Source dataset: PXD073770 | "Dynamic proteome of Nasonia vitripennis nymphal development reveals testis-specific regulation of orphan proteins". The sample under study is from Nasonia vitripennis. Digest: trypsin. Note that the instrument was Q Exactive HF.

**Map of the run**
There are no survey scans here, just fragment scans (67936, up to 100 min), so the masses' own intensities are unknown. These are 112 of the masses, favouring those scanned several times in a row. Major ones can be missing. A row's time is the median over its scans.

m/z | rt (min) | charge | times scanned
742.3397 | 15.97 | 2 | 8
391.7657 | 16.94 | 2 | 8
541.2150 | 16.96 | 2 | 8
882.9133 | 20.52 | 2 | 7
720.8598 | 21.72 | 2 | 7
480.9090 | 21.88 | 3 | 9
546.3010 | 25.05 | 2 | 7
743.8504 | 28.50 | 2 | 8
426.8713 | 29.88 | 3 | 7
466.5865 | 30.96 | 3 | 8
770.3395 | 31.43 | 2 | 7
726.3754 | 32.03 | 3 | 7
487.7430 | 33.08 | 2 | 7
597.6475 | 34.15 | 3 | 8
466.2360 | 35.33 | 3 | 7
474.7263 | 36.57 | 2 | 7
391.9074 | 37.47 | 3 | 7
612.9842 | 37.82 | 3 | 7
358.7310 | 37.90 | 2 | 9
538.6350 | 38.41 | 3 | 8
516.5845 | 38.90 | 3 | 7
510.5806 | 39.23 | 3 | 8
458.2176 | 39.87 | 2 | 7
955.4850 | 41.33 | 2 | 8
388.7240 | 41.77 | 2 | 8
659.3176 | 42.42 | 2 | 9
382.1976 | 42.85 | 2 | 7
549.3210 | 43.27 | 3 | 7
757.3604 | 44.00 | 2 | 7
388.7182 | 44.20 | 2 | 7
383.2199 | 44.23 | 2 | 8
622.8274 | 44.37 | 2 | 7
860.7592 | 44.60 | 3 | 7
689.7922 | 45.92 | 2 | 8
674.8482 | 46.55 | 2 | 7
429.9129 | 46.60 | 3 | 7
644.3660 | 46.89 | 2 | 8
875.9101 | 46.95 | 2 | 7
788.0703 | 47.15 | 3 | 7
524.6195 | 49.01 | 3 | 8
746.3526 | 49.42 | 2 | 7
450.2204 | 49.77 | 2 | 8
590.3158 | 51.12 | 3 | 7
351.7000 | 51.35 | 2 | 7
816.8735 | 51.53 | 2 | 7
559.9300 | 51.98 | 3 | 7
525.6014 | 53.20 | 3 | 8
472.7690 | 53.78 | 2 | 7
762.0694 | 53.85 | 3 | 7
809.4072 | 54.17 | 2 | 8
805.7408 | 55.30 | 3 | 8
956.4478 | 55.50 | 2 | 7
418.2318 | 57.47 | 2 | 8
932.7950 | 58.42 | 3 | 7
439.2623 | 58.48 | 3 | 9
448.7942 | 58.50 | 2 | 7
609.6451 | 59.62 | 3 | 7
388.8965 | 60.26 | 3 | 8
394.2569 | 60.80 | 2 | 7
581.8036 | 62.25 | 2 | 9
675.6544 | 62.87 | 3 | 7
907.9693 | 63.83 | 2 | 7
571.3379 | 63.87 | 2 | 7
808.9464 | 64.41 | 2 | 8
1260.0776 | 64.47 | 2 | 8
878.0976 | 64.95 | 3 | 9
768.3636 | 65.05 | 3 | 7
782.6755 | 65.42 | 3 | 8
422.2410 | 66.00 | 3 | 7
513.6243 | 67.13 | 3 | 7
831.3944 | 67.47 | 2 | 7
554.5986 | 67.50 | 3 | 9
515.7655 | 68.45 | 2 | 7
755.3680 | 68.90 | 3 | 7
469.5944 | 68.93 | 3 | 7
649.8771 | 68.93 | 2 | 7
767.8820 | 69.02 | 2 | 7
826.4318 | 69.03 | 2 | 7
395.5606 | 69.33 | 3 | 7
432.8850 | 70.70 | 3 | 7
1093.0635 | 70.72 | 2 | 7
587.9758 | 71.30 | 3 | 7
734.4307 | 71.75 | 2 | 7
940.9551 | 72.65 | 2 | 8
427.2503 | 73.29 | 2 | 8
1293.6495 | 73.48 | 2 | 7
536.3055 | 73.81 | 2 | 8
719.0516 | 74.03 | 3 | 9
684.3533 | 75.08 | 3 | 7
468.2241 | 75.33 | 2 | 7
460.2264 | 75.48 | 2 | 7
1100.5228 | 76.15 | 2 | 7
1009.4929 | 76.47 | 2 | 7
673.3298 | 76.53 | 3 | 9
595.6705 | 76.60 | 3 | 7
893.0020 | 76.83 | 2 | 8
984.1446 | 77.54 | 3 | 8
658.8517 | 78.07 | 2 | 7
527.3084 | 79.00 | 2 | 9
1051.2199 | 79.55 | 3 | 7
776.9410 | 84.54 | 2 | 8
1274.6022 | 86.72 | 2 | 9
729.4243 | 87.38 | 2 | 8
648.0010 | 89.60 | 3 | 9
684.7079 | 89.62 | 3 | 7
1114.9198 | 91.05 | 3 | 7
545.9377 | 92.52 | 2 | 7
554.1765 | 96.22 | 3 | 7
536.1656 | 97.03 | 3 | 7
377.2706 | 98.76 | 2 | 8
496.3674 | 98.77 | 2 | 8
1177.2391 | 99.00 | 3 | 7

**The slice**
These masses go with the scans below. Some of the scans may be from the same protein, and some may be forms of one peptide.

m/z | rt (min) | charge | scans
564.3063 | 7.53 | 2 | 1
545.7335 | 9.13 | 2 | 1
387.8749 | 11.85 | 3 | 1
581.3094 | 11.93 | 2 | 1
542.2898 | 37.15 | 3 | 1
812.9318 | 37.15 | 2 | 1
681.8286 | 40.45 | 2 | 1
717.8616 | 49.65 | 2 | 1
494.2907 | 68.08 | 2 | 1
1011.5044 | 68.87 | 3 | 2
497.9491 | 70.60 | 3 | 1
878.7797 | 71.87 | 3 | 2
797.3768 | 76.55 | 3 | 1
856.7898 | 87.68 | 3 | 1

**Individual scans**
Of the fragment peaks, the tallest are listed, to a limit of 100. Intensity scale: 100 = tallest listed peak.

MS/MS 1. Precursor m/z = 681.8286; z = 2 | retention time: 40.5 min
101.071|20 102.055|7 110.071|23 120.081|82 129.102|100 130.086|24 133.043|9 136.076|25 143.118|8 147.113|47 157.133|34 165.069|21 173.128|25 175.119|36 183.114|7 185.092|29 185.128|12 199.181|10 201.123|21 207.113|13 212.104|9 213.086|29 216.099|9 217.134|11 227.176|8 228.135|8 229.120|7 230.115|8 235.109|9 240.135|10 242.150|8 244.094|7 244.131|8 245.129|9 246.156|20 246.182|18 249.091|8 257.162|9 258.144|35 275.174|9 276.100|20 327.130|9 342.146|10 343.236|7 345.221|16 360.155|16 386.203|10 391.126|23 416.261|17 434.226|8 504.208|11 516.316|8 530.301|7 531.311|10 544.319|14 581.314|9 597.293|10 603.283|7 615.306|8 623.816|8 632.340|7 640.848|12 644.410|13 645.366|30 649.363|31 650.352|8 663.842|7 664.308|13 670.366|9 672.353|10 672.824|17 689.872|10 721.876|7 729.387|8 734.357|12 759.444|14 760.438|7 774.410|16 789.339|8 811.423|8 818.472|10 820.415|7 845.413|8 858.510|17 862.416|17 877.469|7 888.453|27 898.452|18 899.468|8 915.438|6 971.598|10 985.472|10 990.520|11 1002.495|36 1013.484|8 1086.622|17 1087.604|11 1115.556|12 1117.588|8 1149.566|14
Peak annotations: y1 175.119; y2 246.156; y3 345.221; y4 416.261; y5 544.319; y6 645.366; y7 774.410; y8 888.453; y9 1002.495; y10 1149.566; y11(2+) 623.816; b2 213.086; b3 360.155; y9-NH3 985.472; b3-H2O 342.146; a2 185.092; internal AVA 242.150; immonium Q 101.071; immonium E 102.055; immonium F 120.081
Top candidate: DPFNNETQAVAR via the M+1 peak
How sure: 99%
Alternatives: none
Source protein: Mff-like domain-containing protein (A0A7M7QDB2)

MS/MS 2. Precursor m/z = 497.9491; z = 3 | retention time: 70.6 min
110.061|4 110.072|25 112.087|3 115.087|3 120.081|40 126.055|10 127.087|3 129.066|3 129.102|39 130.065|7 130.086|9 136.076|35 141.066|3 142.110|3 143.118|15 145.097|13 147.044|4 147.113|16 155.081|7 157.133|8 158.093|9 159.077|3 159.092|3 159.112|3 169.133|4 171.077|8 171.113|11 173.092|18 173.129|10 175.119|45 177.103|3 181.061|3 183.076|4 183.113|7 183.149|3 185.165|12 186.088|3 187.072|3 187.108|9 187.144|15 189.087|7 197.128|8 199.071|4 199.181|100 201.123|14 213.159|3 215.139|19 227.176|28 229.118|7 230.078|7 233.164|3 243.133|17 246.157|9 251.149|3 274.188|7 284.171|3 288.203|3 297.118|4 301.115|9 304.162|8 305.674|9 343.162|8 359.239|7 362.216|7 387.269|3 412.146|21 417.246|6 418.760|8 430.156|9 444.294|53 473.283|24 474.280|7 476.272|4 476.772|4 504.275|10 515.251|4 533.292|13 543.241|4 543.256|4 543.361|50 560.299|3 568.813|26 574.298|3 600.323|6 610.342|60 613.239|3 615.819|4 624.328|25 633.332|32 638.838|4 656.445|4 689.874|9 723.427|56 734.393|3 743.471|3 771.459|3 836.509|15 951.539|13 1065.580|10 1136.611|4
Peak annotations: y1 175.119; y2 246.157; y3 359.239; y4 473.283; y5 610.342; y5(2+) 305.674; y6 723.427; y6(2+) 362.216; y7 836.509; y7(2+) 418.760; y8 951.539; y8(2+) 476.272; y9 1065.580; y9(2+) 533.292; y10 1136.611; y10(2+) 568.813; y11(2+) 633.332; y12(2+) 689.874; b2 227.176; y1-NH3 158.093; y10-NH3(2+) 560.299; y11-H2O(2+) 624.328; a2 199.181; internal AN 186.088; internal DI-CO 201.123; internal LE-CO 215.139; internal DI 229.118; internal ND 230.078; internal LE 243.133; internal LH 251.149; internal AND 301.115; internal NDI 343.162; internal EAND 430.156; immonium H 110.072; immonium R-NH3 112.087; y8(2+)+i 476.772
Top candidate: LLEANDILHNLAR
How sure: 99%
Alternatives: none
Source protein: Organic cation transporter 1 (A0A7M7R460)

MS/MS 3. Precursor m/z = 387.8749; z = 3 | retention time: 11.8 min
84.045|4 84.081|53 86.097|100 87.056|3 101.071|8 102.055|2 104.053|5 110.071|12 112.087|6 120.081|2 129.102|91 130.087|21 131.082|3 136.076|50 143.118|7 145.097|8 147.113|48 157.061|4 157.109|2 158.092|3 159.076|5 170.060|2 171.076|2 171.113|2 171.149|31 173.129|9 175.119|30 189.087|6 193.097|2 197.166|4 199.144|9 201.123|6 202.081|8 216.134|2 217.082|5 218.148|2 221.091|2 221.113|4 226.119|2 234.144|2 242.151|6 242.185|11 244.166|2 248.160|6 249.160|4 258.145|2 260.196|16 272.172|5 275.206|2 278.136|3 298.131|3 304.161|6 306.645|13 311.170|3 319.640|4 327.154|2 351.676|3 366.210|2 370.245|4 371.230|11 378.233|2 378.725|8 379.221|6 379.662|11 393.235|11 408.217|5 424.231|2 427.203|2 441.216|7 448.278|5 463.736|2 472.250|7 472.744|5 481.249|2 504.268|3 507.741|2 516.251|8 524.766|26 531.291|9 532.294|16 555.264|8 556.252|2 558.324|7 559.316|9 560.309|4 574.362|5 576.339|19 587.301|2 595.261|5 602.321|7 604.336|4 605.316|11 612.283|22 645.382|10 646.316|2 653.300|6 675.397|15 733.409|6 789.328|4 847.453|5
Peak annotations: y1 147.113; y2 260.196; y4 504.268; y5 605.316; y6 733.409; y7 847.453; y7(2+) 424.231; y8(2+) 481.249; y9(2+) 524.766; b2 201.123; y1-H2O 129.102; y1-NH3 130.087; y2-H2O 242.185; y3-H2O 371.230; y5-H2O 587.301; y8-H2O(2+) 472.250; y8-NH3(2+) 472.744; y9-NH3(2+) 516.251; a2 173.129; immonium E-H2O 84.045; immonium K-NH3 84.081; immonium L/I 86.097; immonium N 87.056; immonium E 102.055
Top candidate: ISNNKTDELK
How sure: 99%
Alternatives: none
Source protein: MYND-type domain-containing protein (100122719, A0A7M7G8F1)

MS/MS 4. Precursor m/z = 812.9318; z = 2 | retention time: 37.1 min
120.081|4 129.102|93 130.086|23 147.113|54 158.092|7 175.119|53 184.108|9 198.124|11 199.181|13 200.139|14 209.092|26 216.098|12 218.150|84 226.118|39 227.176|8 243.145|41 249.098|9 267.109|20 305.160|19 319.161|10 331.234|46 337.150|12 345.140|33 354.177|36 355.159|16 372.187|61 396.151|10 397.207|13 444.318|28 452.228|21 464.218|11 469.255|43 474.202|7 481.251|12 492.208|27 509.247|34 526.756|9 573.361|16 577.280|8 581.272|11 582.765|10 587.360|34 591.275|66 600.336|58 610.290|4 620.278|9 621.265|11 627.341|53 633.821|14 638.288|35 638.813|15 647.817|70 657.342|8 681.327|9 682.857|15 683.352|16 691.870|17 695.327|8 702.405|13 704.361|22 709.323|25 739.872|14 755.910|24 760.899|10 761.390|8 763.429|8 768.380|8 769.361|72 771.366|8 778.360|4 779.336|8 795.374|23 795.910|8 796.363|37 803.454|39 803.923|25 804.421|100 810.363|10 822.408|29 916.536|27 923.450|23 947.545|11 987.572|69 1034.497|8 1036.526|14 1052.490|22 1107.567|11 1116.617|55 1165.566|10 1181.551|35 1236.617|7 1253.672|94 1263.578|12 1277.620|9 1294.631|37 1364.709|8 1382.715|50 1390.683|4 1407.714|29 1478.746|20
Peak annotations: y1 147.113; y2 218.150; y3 331.234; y4 444.318; y5 573.361; y9 987.572; b5 638.288; b9 1052.490; b9(2+) 526.756; b10 1181.551; b10(2+) 591.275; b11 1294.631; b11(2+) 647.817; b12 1407.714; b12(2+) 704.361; b13 1478.746; b13(2+) 739.872; y1-H2O 129.102; y1-NH3 130.086; y2-H2O 200.139; y13-NH3(2+) 760.899; b5-H2O 620.278; b5-NH3 621.265; b9-H2O 1034.497; b10-NH3(2+) 582.765; b11-H2O(2+) 638.813; b12-NH3 1390.683; a5 610.290; precursor-H2O(2+) 803.923; precursor-NH3(2+) 804.421
Top candidate: SDEKRSDVIELLAK + a sodium ion in place of a proton (+21.982 Da) (site open)
How sure: 40%
Alternatives: none
Source protein: MYND-type domain-containing protein (100122719, A0A7M7G8F1), if the peptide is right

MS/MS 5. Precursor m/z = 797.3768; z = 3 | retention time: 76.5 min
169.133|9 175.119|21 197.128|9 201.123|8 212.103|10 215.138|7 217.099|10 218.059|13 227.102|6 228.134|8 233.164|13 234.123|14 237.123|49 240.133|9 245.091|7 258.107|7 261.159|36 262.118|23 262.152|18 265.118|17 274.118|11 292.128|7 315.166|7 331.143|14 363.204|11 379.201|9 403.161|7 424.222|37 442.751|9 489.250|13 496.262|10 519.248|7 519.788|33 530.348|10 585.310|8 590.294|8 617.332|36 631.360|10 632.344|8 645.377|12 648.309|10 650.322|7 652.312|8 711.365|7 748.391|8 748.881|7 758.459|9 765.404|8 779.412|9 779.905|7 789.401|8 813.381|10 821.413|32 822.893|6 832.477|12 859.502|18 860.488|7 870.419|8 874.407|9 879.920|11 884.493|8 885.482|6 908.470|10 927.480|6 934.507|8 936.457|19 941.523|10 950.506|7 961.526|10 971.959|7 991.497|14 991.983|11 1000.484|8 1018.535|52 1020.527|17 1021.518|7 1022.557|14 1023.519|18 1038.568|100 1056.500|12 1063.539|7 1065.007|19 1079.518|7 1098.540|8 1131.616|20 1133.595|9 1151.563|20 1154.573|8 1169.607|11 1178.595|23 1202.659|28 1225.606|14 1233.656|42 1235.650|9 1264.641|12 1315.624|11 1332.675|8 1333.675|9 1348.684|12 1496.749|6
Peak annotations: y1 175.119; y4 530.348; y5 645.377; y6 758.459; y7 859.502; y8 1022.557; y10 1233.656; y10(2+) 617.332; y11 1348.684; y12(2+) 748.391; y15(2+) 936.457; y16(2+) 971.959; y18(2+) 1065.007; b2 262.118; y14-NH3(2+) 870.419; y18-NH3(2+) 1056.500; b2-NH3 245.091; a2 234.123; internal GEA 258.107
Top candidate: FNGEADNFFDPNYTLDINKR
How sure: 99%
Alternatives: none
Source protein: Mff-like domain-containing protein (A0A7M7QDB2)

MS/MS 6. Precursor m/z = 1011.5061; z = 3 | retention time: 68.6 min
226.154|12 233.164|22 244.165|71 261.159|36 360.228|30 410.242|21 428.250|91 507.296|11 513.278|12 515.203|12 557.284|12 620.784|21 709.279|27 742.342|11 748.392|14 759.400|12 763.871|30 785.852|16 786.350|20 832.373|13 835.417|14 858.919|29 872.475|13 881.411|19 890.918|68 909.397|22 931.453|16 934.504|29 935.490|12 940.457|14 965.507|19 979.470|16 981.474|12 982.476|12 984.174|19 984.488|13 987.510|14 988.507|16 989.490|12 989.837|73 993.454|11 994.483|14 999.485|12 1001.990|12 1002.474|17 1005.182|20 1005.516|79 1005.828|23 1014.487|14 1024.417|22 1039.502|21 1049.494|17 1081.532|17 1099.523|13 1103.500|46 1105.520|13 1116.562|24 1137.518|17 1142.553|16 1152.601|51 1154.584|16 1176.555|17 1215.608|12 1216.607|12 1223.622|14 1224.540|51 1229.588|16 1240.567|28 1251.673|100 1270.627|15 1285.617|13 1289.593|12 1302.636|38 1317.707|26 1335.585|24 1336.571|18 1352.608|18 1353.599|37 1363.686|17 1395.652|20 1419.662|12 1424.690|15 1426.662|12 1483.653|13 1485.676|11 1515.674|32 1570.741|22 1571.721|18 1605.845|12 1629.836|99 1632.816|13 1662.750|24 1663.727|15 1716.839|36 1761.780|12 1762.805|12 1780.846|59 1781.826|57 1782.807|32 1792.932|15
Peak annotations: none made
Top candidate: not identified

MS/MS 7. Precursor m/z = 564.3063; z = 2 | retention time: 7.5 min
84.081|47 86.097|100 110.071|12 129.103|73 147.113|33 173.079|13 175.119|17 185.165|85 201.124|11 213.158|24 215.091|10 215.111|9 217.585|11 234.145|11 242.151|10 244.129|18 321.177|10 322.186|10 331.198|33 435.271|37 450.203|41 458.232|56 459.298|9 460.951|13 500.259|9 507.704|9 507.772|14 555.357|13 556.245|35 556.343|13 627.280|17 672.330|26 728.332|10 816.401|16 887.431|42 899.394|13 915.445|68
Peak annotations: y1 147.113; y2 234.145; y3 321.177; y4 458.232; y6 672.330; y8 915.445; y9(2+) 507.772; b2 213.158; b5 555.357; y1-H2O 129.103; y5-NH3 556.245; a2 185.165; internal DK 244.129; immonium K-NH3 84.081; immonium L/I 86.097; immonium H 110.071
Top candidate: IVDKVDHSSK
How sure: 99%
Alternatives: none
Source protein: Large ribosomal subunit protein uL11m (100114426, A0A7M7ISW8)

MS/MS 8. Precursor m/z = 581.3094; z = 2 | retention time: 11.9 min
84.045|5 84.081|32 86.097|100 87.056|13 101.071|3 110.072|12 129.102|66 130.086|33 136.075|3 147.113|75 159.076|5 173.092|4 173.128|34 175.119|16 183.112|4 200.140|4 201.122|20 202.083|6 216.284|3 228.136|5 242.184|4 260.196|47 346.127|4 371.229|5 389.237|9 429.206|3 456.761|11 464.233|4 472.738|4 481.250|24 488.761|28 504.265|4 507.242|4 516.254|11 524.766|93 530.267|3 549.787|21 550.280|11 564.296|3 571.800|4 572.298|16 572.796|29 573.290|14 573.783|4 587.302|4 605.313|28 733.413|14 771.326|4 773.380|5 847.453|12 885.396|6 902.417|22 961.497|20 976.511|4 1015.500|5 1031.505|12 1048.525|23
Same neutral mass as scan 3, in a different charge state and at about the same time. The peaks in common include scan 3's y1, y2, y4, y5, y6, y7, y8(2+) and y9(2+).
Peak annotations: y1 147.113; y2 260.196; y3 389.237; y4 504.265; y5 605.313; y6 733.413; y7 847.453; y8 961.497; y8(2+) 481.250; y9 1048.525; y9(2+) 524.766; b2 201.122; b4 429.206; b7 773.380; b8 902.417; b9 1015.500; y1-H2O 129.102; y1-NH3 130.086; y2-H2O 242.184; y3-H2O 371.229; y5-H2O 587.302; y8-NH3(2+) 472.738; y9-NH3 1031.505; y9-NH3(2+) 516.254; b2-H2O 183.112; b8-NH3 885.396; a2 173.128; precursor-H2O(2+) 572.298; precursor-NH3(2+) 572.796; internal SN 202.083; immonium E-H2O 84.045; immonium K-NH3 84.081; immonium L/I 86.097; immonium N 87.056
Top candidate: ISNNKTDELK
How sure: 99%
Alternatives: none
Source protein: MYND-type domain-containing protein (100122719, A0A7M7G8F1)

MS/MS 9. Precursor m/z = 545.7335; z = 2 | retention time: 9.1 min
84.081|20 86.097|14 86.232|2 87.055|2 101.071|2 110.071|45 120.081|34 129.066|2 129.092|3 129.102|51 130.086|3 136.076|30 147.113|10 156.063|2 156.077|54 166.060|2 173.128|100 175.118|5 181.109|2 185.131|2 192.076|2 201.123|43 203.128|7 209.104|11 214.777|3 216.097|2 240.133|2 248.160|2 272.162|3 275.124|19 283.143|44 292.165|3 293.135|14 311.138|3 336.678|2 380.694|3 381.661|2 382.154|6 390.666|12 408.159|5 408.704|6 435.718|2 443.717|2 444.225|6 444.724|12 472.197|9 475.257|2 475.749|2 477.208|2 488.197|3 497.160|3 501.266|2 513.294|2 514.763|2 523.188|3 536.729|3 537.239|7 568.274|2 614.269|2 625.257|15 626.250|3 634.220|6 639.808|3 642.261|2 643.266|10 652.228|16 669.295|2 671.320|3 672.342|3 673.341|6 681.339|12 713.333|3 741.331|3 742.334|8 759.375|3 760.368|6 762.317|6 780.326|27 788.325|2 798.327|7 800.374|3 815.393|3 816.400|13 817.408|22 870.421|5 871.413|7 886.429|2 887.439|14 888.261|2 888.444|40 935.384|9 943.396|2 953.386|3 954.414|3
Peak annotations: y1 156.077; y2 293.135; y3 408.159; y4 523.188; y5 652.228; y6 780.326; y6(2+) 390.666; y7 943.396; y7(2+) 472.197; b2 311.138; b4 568.274; b6 798.327; b7 935.384; y2-H2O 275.124; y5-H2O 634.220; y6-H2O 762.317; y6-H2O(2+) 381.661; y6-NH3(2+) 382.154; a2 283.143; precursor-H2O(2+) 536.729; internal KEDD 488.197; internal EDDH 497.160; immonium K-NH3 84.081; immonium H 110.071; immonium F 120.081; immonium Y 136.076
Top candidate: FYKEDDHH
How sure: 99%
Alternatives: none
Source protein: Zinc finger CHCC-type domain-containing protein (100119717, A0A7M6UW88)

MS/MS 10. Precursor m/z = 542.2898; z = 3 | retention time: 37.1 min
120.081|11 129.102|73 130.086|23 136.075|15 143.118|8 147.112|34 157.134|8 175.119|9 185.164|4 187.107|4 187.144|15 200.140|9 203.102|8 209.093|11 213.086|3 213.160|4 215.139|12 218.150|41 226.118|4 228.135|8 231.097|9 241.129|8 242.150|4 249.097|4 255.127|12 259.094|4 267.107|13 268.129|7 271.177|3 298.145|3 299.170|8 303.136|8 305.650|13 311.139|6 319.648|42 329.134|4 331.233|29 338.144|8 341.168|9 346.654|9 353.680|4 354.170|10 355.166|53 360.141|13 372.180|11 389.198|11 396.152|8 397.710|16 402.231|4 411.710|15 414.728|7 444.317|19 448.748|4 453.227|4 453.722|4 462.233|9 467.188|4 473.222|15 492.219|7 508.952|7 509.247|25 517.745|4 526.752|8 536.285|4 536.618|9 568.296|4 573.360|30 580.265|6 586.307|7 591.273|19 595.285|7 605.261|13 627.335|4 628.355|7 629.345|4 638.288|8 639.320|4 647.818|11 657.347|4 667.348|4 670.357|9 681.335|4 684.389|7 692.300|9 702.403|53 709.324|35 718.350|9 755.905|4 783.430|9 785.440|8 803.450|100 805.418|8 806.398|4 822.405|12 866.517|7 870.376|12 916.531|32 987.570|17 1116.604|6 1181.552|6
Peak annotations: y1 147.112; y2 218.150; y3 331.233; y4 444.317; y5 573.360; y9 987.570; b5 638.288; b5(2+) 319.648; b9(2+) 526.752; b10(2+) 591.273; b11(2+) 647.818; y1-H2O 129.102; y1-NH3 130.086; y2-H2O 200.140; b9-H2O(2+) 517.745; precursor-H2O(3+) 536.285
Top candidate: SDEKRSDVIELLAK, carrying a sodium ion in place of a proton (+21.982 Da) at an undetermined site
How sure: 40%
Alternatives: none
Source protein: MYND-type domain-containing protein (100122719, A0A7M7G8F1), if the peptide is right

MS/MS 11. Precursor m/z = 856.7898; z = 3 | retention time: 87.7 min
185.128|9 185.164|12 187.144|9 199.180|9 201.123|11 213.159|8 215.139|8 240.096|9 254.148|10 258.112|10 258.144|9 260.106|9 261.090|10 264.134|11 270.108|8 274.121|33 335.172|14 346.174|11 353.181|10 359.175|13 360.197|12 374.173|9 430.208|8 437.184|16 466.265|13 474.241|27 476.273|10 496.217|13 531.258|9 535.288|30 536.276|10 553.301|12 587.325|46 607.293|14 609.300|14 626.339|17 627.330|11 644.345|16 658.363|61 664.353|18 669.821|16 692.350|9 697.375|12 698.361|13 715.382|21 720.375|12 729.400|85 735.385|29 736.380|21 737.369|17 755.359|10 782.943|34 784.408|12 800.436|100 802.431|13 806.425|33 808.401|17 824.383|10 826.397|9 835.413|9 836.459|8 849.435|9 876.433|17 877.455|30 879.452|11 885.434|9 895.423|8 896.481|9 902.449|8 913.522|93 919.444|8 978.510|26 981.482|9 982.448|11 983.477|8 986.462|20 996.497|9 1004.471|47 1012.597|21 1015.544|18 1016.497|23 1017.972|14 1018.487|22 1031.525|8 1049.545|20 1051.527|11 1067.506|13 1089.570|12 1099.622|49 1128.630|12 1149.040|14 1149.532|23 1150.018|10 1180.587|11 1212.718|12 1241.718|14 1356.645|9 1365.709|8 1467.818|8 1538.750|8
Peak annotations: y3 360.197; y4 474.241; y5 587.325; y6 658.363; y7 729.400; y8 800.436; y9 913.522; y10 1012.597; y11 1099.622; y12 1212.718; y15 1467.818; y16(2+) 782.943; b2 260.106; b3 359.175; b4 430.208; b5 531.258; b6 644.345; b7 715.382; b10 1004.471; b14 1356.645; b6-H2O 626.339; b7-H2O 697.375; b7-NH3 698.361; b8-H2O 784.408; b10-H2O 986.462; b16-H2O 1538.750; internal LA 185.128; internal VI-CO 185.164; internal TL-CO 187.144; internal IS 201.123; internal VI 213.159; internal TL 215.139; internal PPSA 353.181; internal PPSAI 466.265; internal PPSAIS 553.301
Top candidate: QMVATLASSDPPSAISVIAAAINGQR
How sure: 99%
Alternatives: none
Source protein: MYND-type domain-containing protein (100122719, A0A7M7G8F1)
Further peaks fit a co-eluting peptide: LC[Carbamidomethyl]YVALDFEQEM[Oxidation]ATAAASTSLEK [z=3] - b2 274.121; b3 437.184; y4 476.273; b5 607.293; y6 664.353; b6 720.375; y7 735.385; y8 806.425; y10 978.510; y11 1049.545

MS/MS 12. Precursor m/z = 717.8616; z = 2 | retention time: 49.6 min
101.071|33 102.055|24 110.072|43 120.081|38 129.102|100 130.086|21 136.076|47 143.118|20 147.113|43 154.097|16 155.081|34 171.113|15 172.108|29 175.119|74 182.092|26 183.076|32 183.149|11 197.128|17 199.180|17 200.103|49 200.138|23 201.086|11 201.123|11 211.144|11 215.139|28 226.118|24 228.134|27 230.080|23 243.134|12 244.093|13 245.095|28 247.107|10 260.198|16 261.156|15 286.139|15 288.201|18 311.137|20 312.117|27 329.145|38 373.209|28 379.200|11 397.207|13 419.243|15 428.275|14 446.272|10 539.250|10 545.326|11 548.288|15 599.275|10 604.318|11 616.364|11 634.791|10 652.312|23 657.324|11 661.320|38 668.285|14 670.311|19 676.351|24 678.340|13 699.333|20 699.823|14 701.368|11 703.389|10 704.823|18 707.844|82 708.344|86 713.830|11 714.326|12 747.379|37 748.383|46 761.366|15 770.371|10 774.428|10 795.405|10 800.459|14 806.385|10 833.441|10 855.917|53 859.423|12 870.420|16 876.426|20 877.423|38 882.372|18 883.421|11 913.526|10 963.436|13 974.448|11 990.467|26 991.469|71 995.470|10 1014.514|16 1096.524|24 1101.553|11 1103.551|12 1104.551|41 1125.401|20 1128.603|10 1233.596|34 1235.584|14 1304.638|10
Peak annotations: y1 147.113; y8 882.372; y9 995.470; y10 1096.524; y12(2+) 661.320; b2 211.144; y1-H2O 129.102; y1-NH3 130.086; y12-H2O(2+) 652.312; a2 183.149; immonium Q 101.071; immonium E 102.055; immonium F 120.081
Top candidate: LPQTIEEGESFGK
How sure: 80%
Alternatives: PGSSGSTIGETSNIK - 5%
Source protein: Organic cation transporter 1 (A0A7M7R460), if the peptide is right
Further peaks fit a co-eluting peptide: QAELNEAQEMIR [z=2] - y1 175.119; b2 200.103; y2 288.201; b3 329.145; y3 419.243; y4 548.288; y6 747.379; y7 876.426; y8 990.467; y9 1103.551

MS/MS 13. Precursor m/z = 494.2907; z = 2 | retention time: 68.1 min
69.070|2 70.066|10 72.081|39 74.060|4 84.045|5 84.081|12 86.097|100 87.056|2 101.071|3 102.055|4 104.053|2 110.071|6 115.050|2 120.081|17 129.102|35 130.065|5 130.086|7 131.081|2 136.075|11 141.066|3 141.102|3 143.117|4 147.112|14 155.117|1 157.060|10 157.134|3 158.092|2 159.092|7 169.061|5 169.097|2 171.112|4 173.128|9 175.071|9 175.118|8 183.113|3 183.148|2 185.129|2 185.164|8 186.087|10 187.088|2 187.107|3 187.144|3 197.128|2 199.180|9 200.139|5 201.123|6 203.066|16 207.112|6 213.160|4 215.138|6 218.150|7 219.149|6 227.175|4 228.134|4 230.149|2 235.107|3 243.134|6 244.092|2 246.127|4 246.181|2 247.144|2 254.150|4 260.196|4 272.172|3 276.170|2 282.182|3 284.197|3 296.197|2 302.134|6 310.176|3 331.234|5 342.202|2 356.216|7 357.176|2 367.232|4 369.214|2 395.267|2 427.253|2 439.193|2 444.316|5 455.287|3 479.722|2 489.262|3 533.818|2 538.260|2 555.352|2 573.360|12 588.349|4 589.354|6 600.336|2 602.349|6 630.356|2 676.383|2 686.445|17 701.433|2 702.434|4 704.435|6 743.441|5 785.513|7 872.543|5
Peak annotations: y1 147.112; y2 218.150; y3 331.234; y4 444.316; y5 573.360; y6 686.445; y7 785.513; b2 203.066; b3 302.134; y1-H2O 129.102; y1-NH3 130.086; y2-H2O 200.139; y2-NH3 201.123; y5-H2O 555.352; a2 175.071; internal VIE 342.202; internal IEL 356.216; internal ELLA 427.253; internal VIEL 455.287; immonium V 72.081; immonium E-H2O 84.045; immonium K-NH3 84.081; immonium L/I 86.097; immonium E 102.055
Top candidate: SDVIELLAK
How sure: 99%
Alternatives: none
Source protein: MYND-type domain-containing protein (100122719, A0A7M7G8F1)

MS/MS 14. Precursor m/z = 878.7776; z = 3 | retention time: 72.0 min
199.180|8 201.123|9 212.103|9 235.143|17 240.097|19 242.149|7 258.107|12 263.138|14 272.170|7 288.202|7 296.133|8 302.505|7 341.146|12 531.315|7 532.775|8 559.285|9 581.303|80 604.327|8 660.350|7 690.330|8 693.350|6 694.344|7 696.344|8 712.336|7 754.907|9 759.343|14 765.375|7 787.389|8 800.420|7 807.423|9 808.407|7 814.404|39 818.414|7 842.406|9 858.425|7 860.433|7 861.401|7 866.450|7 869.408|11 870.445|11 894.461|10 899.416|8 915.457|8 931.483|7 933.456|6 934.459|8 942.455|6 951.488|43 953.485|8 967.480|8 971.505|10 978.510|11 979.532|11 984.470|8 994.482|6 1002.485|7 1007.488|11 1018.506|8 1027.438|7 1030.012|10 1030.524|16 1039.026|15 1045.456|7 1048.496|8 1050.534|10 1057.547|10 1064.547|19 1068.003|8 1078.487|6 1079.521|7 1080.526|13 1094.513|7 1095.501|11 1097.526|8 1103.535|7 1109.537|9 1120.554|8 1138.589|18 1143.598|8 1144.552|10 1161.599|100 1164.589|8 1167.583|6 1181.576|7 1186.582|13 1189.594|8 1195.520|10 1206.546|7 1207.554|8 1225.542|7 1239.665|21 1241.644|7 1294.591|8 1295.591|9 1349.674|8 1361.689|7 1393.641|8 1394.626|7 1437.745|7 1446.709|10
Peak annotations: y2 288.202; y8 967.480; y9 1064.547; y9(2+) 532.775; y10 1161.599; y10(2+) 581.303; y20(2+) 1138.589; b2 258.107; b9 1030.524; y10-H2O 1143.598; y10-NH3 1144.552; b2-H2O 240.097; b3-H2O 341.146; b8-H2O 899.416; internal PAYNI 559.285
Top candidate: EQTPAYNILDQSLPPGEEVQHLR
How sure: 90%
Alternatives: none
Source protein: Mff-like domain-containing protein (A0A7M7QDB2)

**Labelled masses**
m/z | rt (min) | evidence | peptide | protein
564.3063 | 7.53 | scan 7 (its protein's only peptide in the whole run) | IVDKVDHSSK | Large ribosomal subunit protein uL11m (A0A7M7ISW8) (rests on one peptide)
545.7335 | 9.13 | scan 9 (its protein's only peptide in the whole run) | FYKEDDHH | Zinc finger CHCC-type domain-containing protein (A0A7M6UW88) (rests on one peptide)
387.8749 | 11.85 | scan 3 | ISNNKTDELK | MYND-type domain-containing protein (A0A7M7G8F1)
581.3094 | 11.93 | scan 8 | ISNNKTDELK | MYND-type domain-containing protein (A0A7M7G8F1)
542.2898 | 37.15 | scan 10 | SDEKRSDVIELLAK, carrying a sodium ion in place of a proton (+21.982 Da) at an undetermined site (only a guess) | MYND-type domain-containing protein (A0A7M7G8F1), if the peptide is right
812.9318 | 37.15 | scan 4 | SDEKRSDVIELLAK with a sodium ion in place of a proton (+21.982 Da); the site is not settled (only a guess) | MYND-type domain-containing protein (A0A7M7G8F1), if the peptide is right
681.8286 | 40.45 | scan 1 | DPFNNETQAVAR via the M+1 peak | Mff-like domain-containing protein (A0A7M7QDB2)
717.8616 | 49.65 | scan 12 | LPQTIEEGESFGK (uncertain) | Organic cation transporter 1 (A0A7M7R460), if the peptide is right
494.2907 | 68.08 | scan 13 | SDVIELLAK | MYND-type domain-containing protein (A0A7M7G8F1)
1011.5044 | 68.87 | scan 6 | no label | -
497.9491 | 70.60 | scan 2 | LLEANDILHNLAR | Organic cation transporter 1 (A0A7M7R460)
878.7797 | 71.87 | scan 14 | EQTPAYNILDQSLPPGEEVQHLR | Mff-like domain-containing protein (A0A7M7QDB2)
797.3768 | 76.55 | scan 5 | FNGEADNFFDPNYTLDINKR | Mff-like domain-containing protein (A0A7M7QDB2)
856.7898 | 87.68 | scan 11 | QMVATLASSDPPSAISVIAAAINGQR | MYND-type domain-containing protein (A0A7M7G8F1)

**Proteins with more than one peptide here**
- Scans 1, 5 and 14: 3 peptides of Mff-like domain-containing protein (A0A7M7QDB2). These scans cover residues 25-44, 156-167 and 171-193 of its 239 residues.
- Scans 3, 8, 11 and 13: 3 peptides of MYND-type domain-containing protein (100122719, A0A7M7G8F1). These scans cover residues 18-27, 262-270 and 305-330 of its 411 residues. Scans 4 and 10 may belong here too.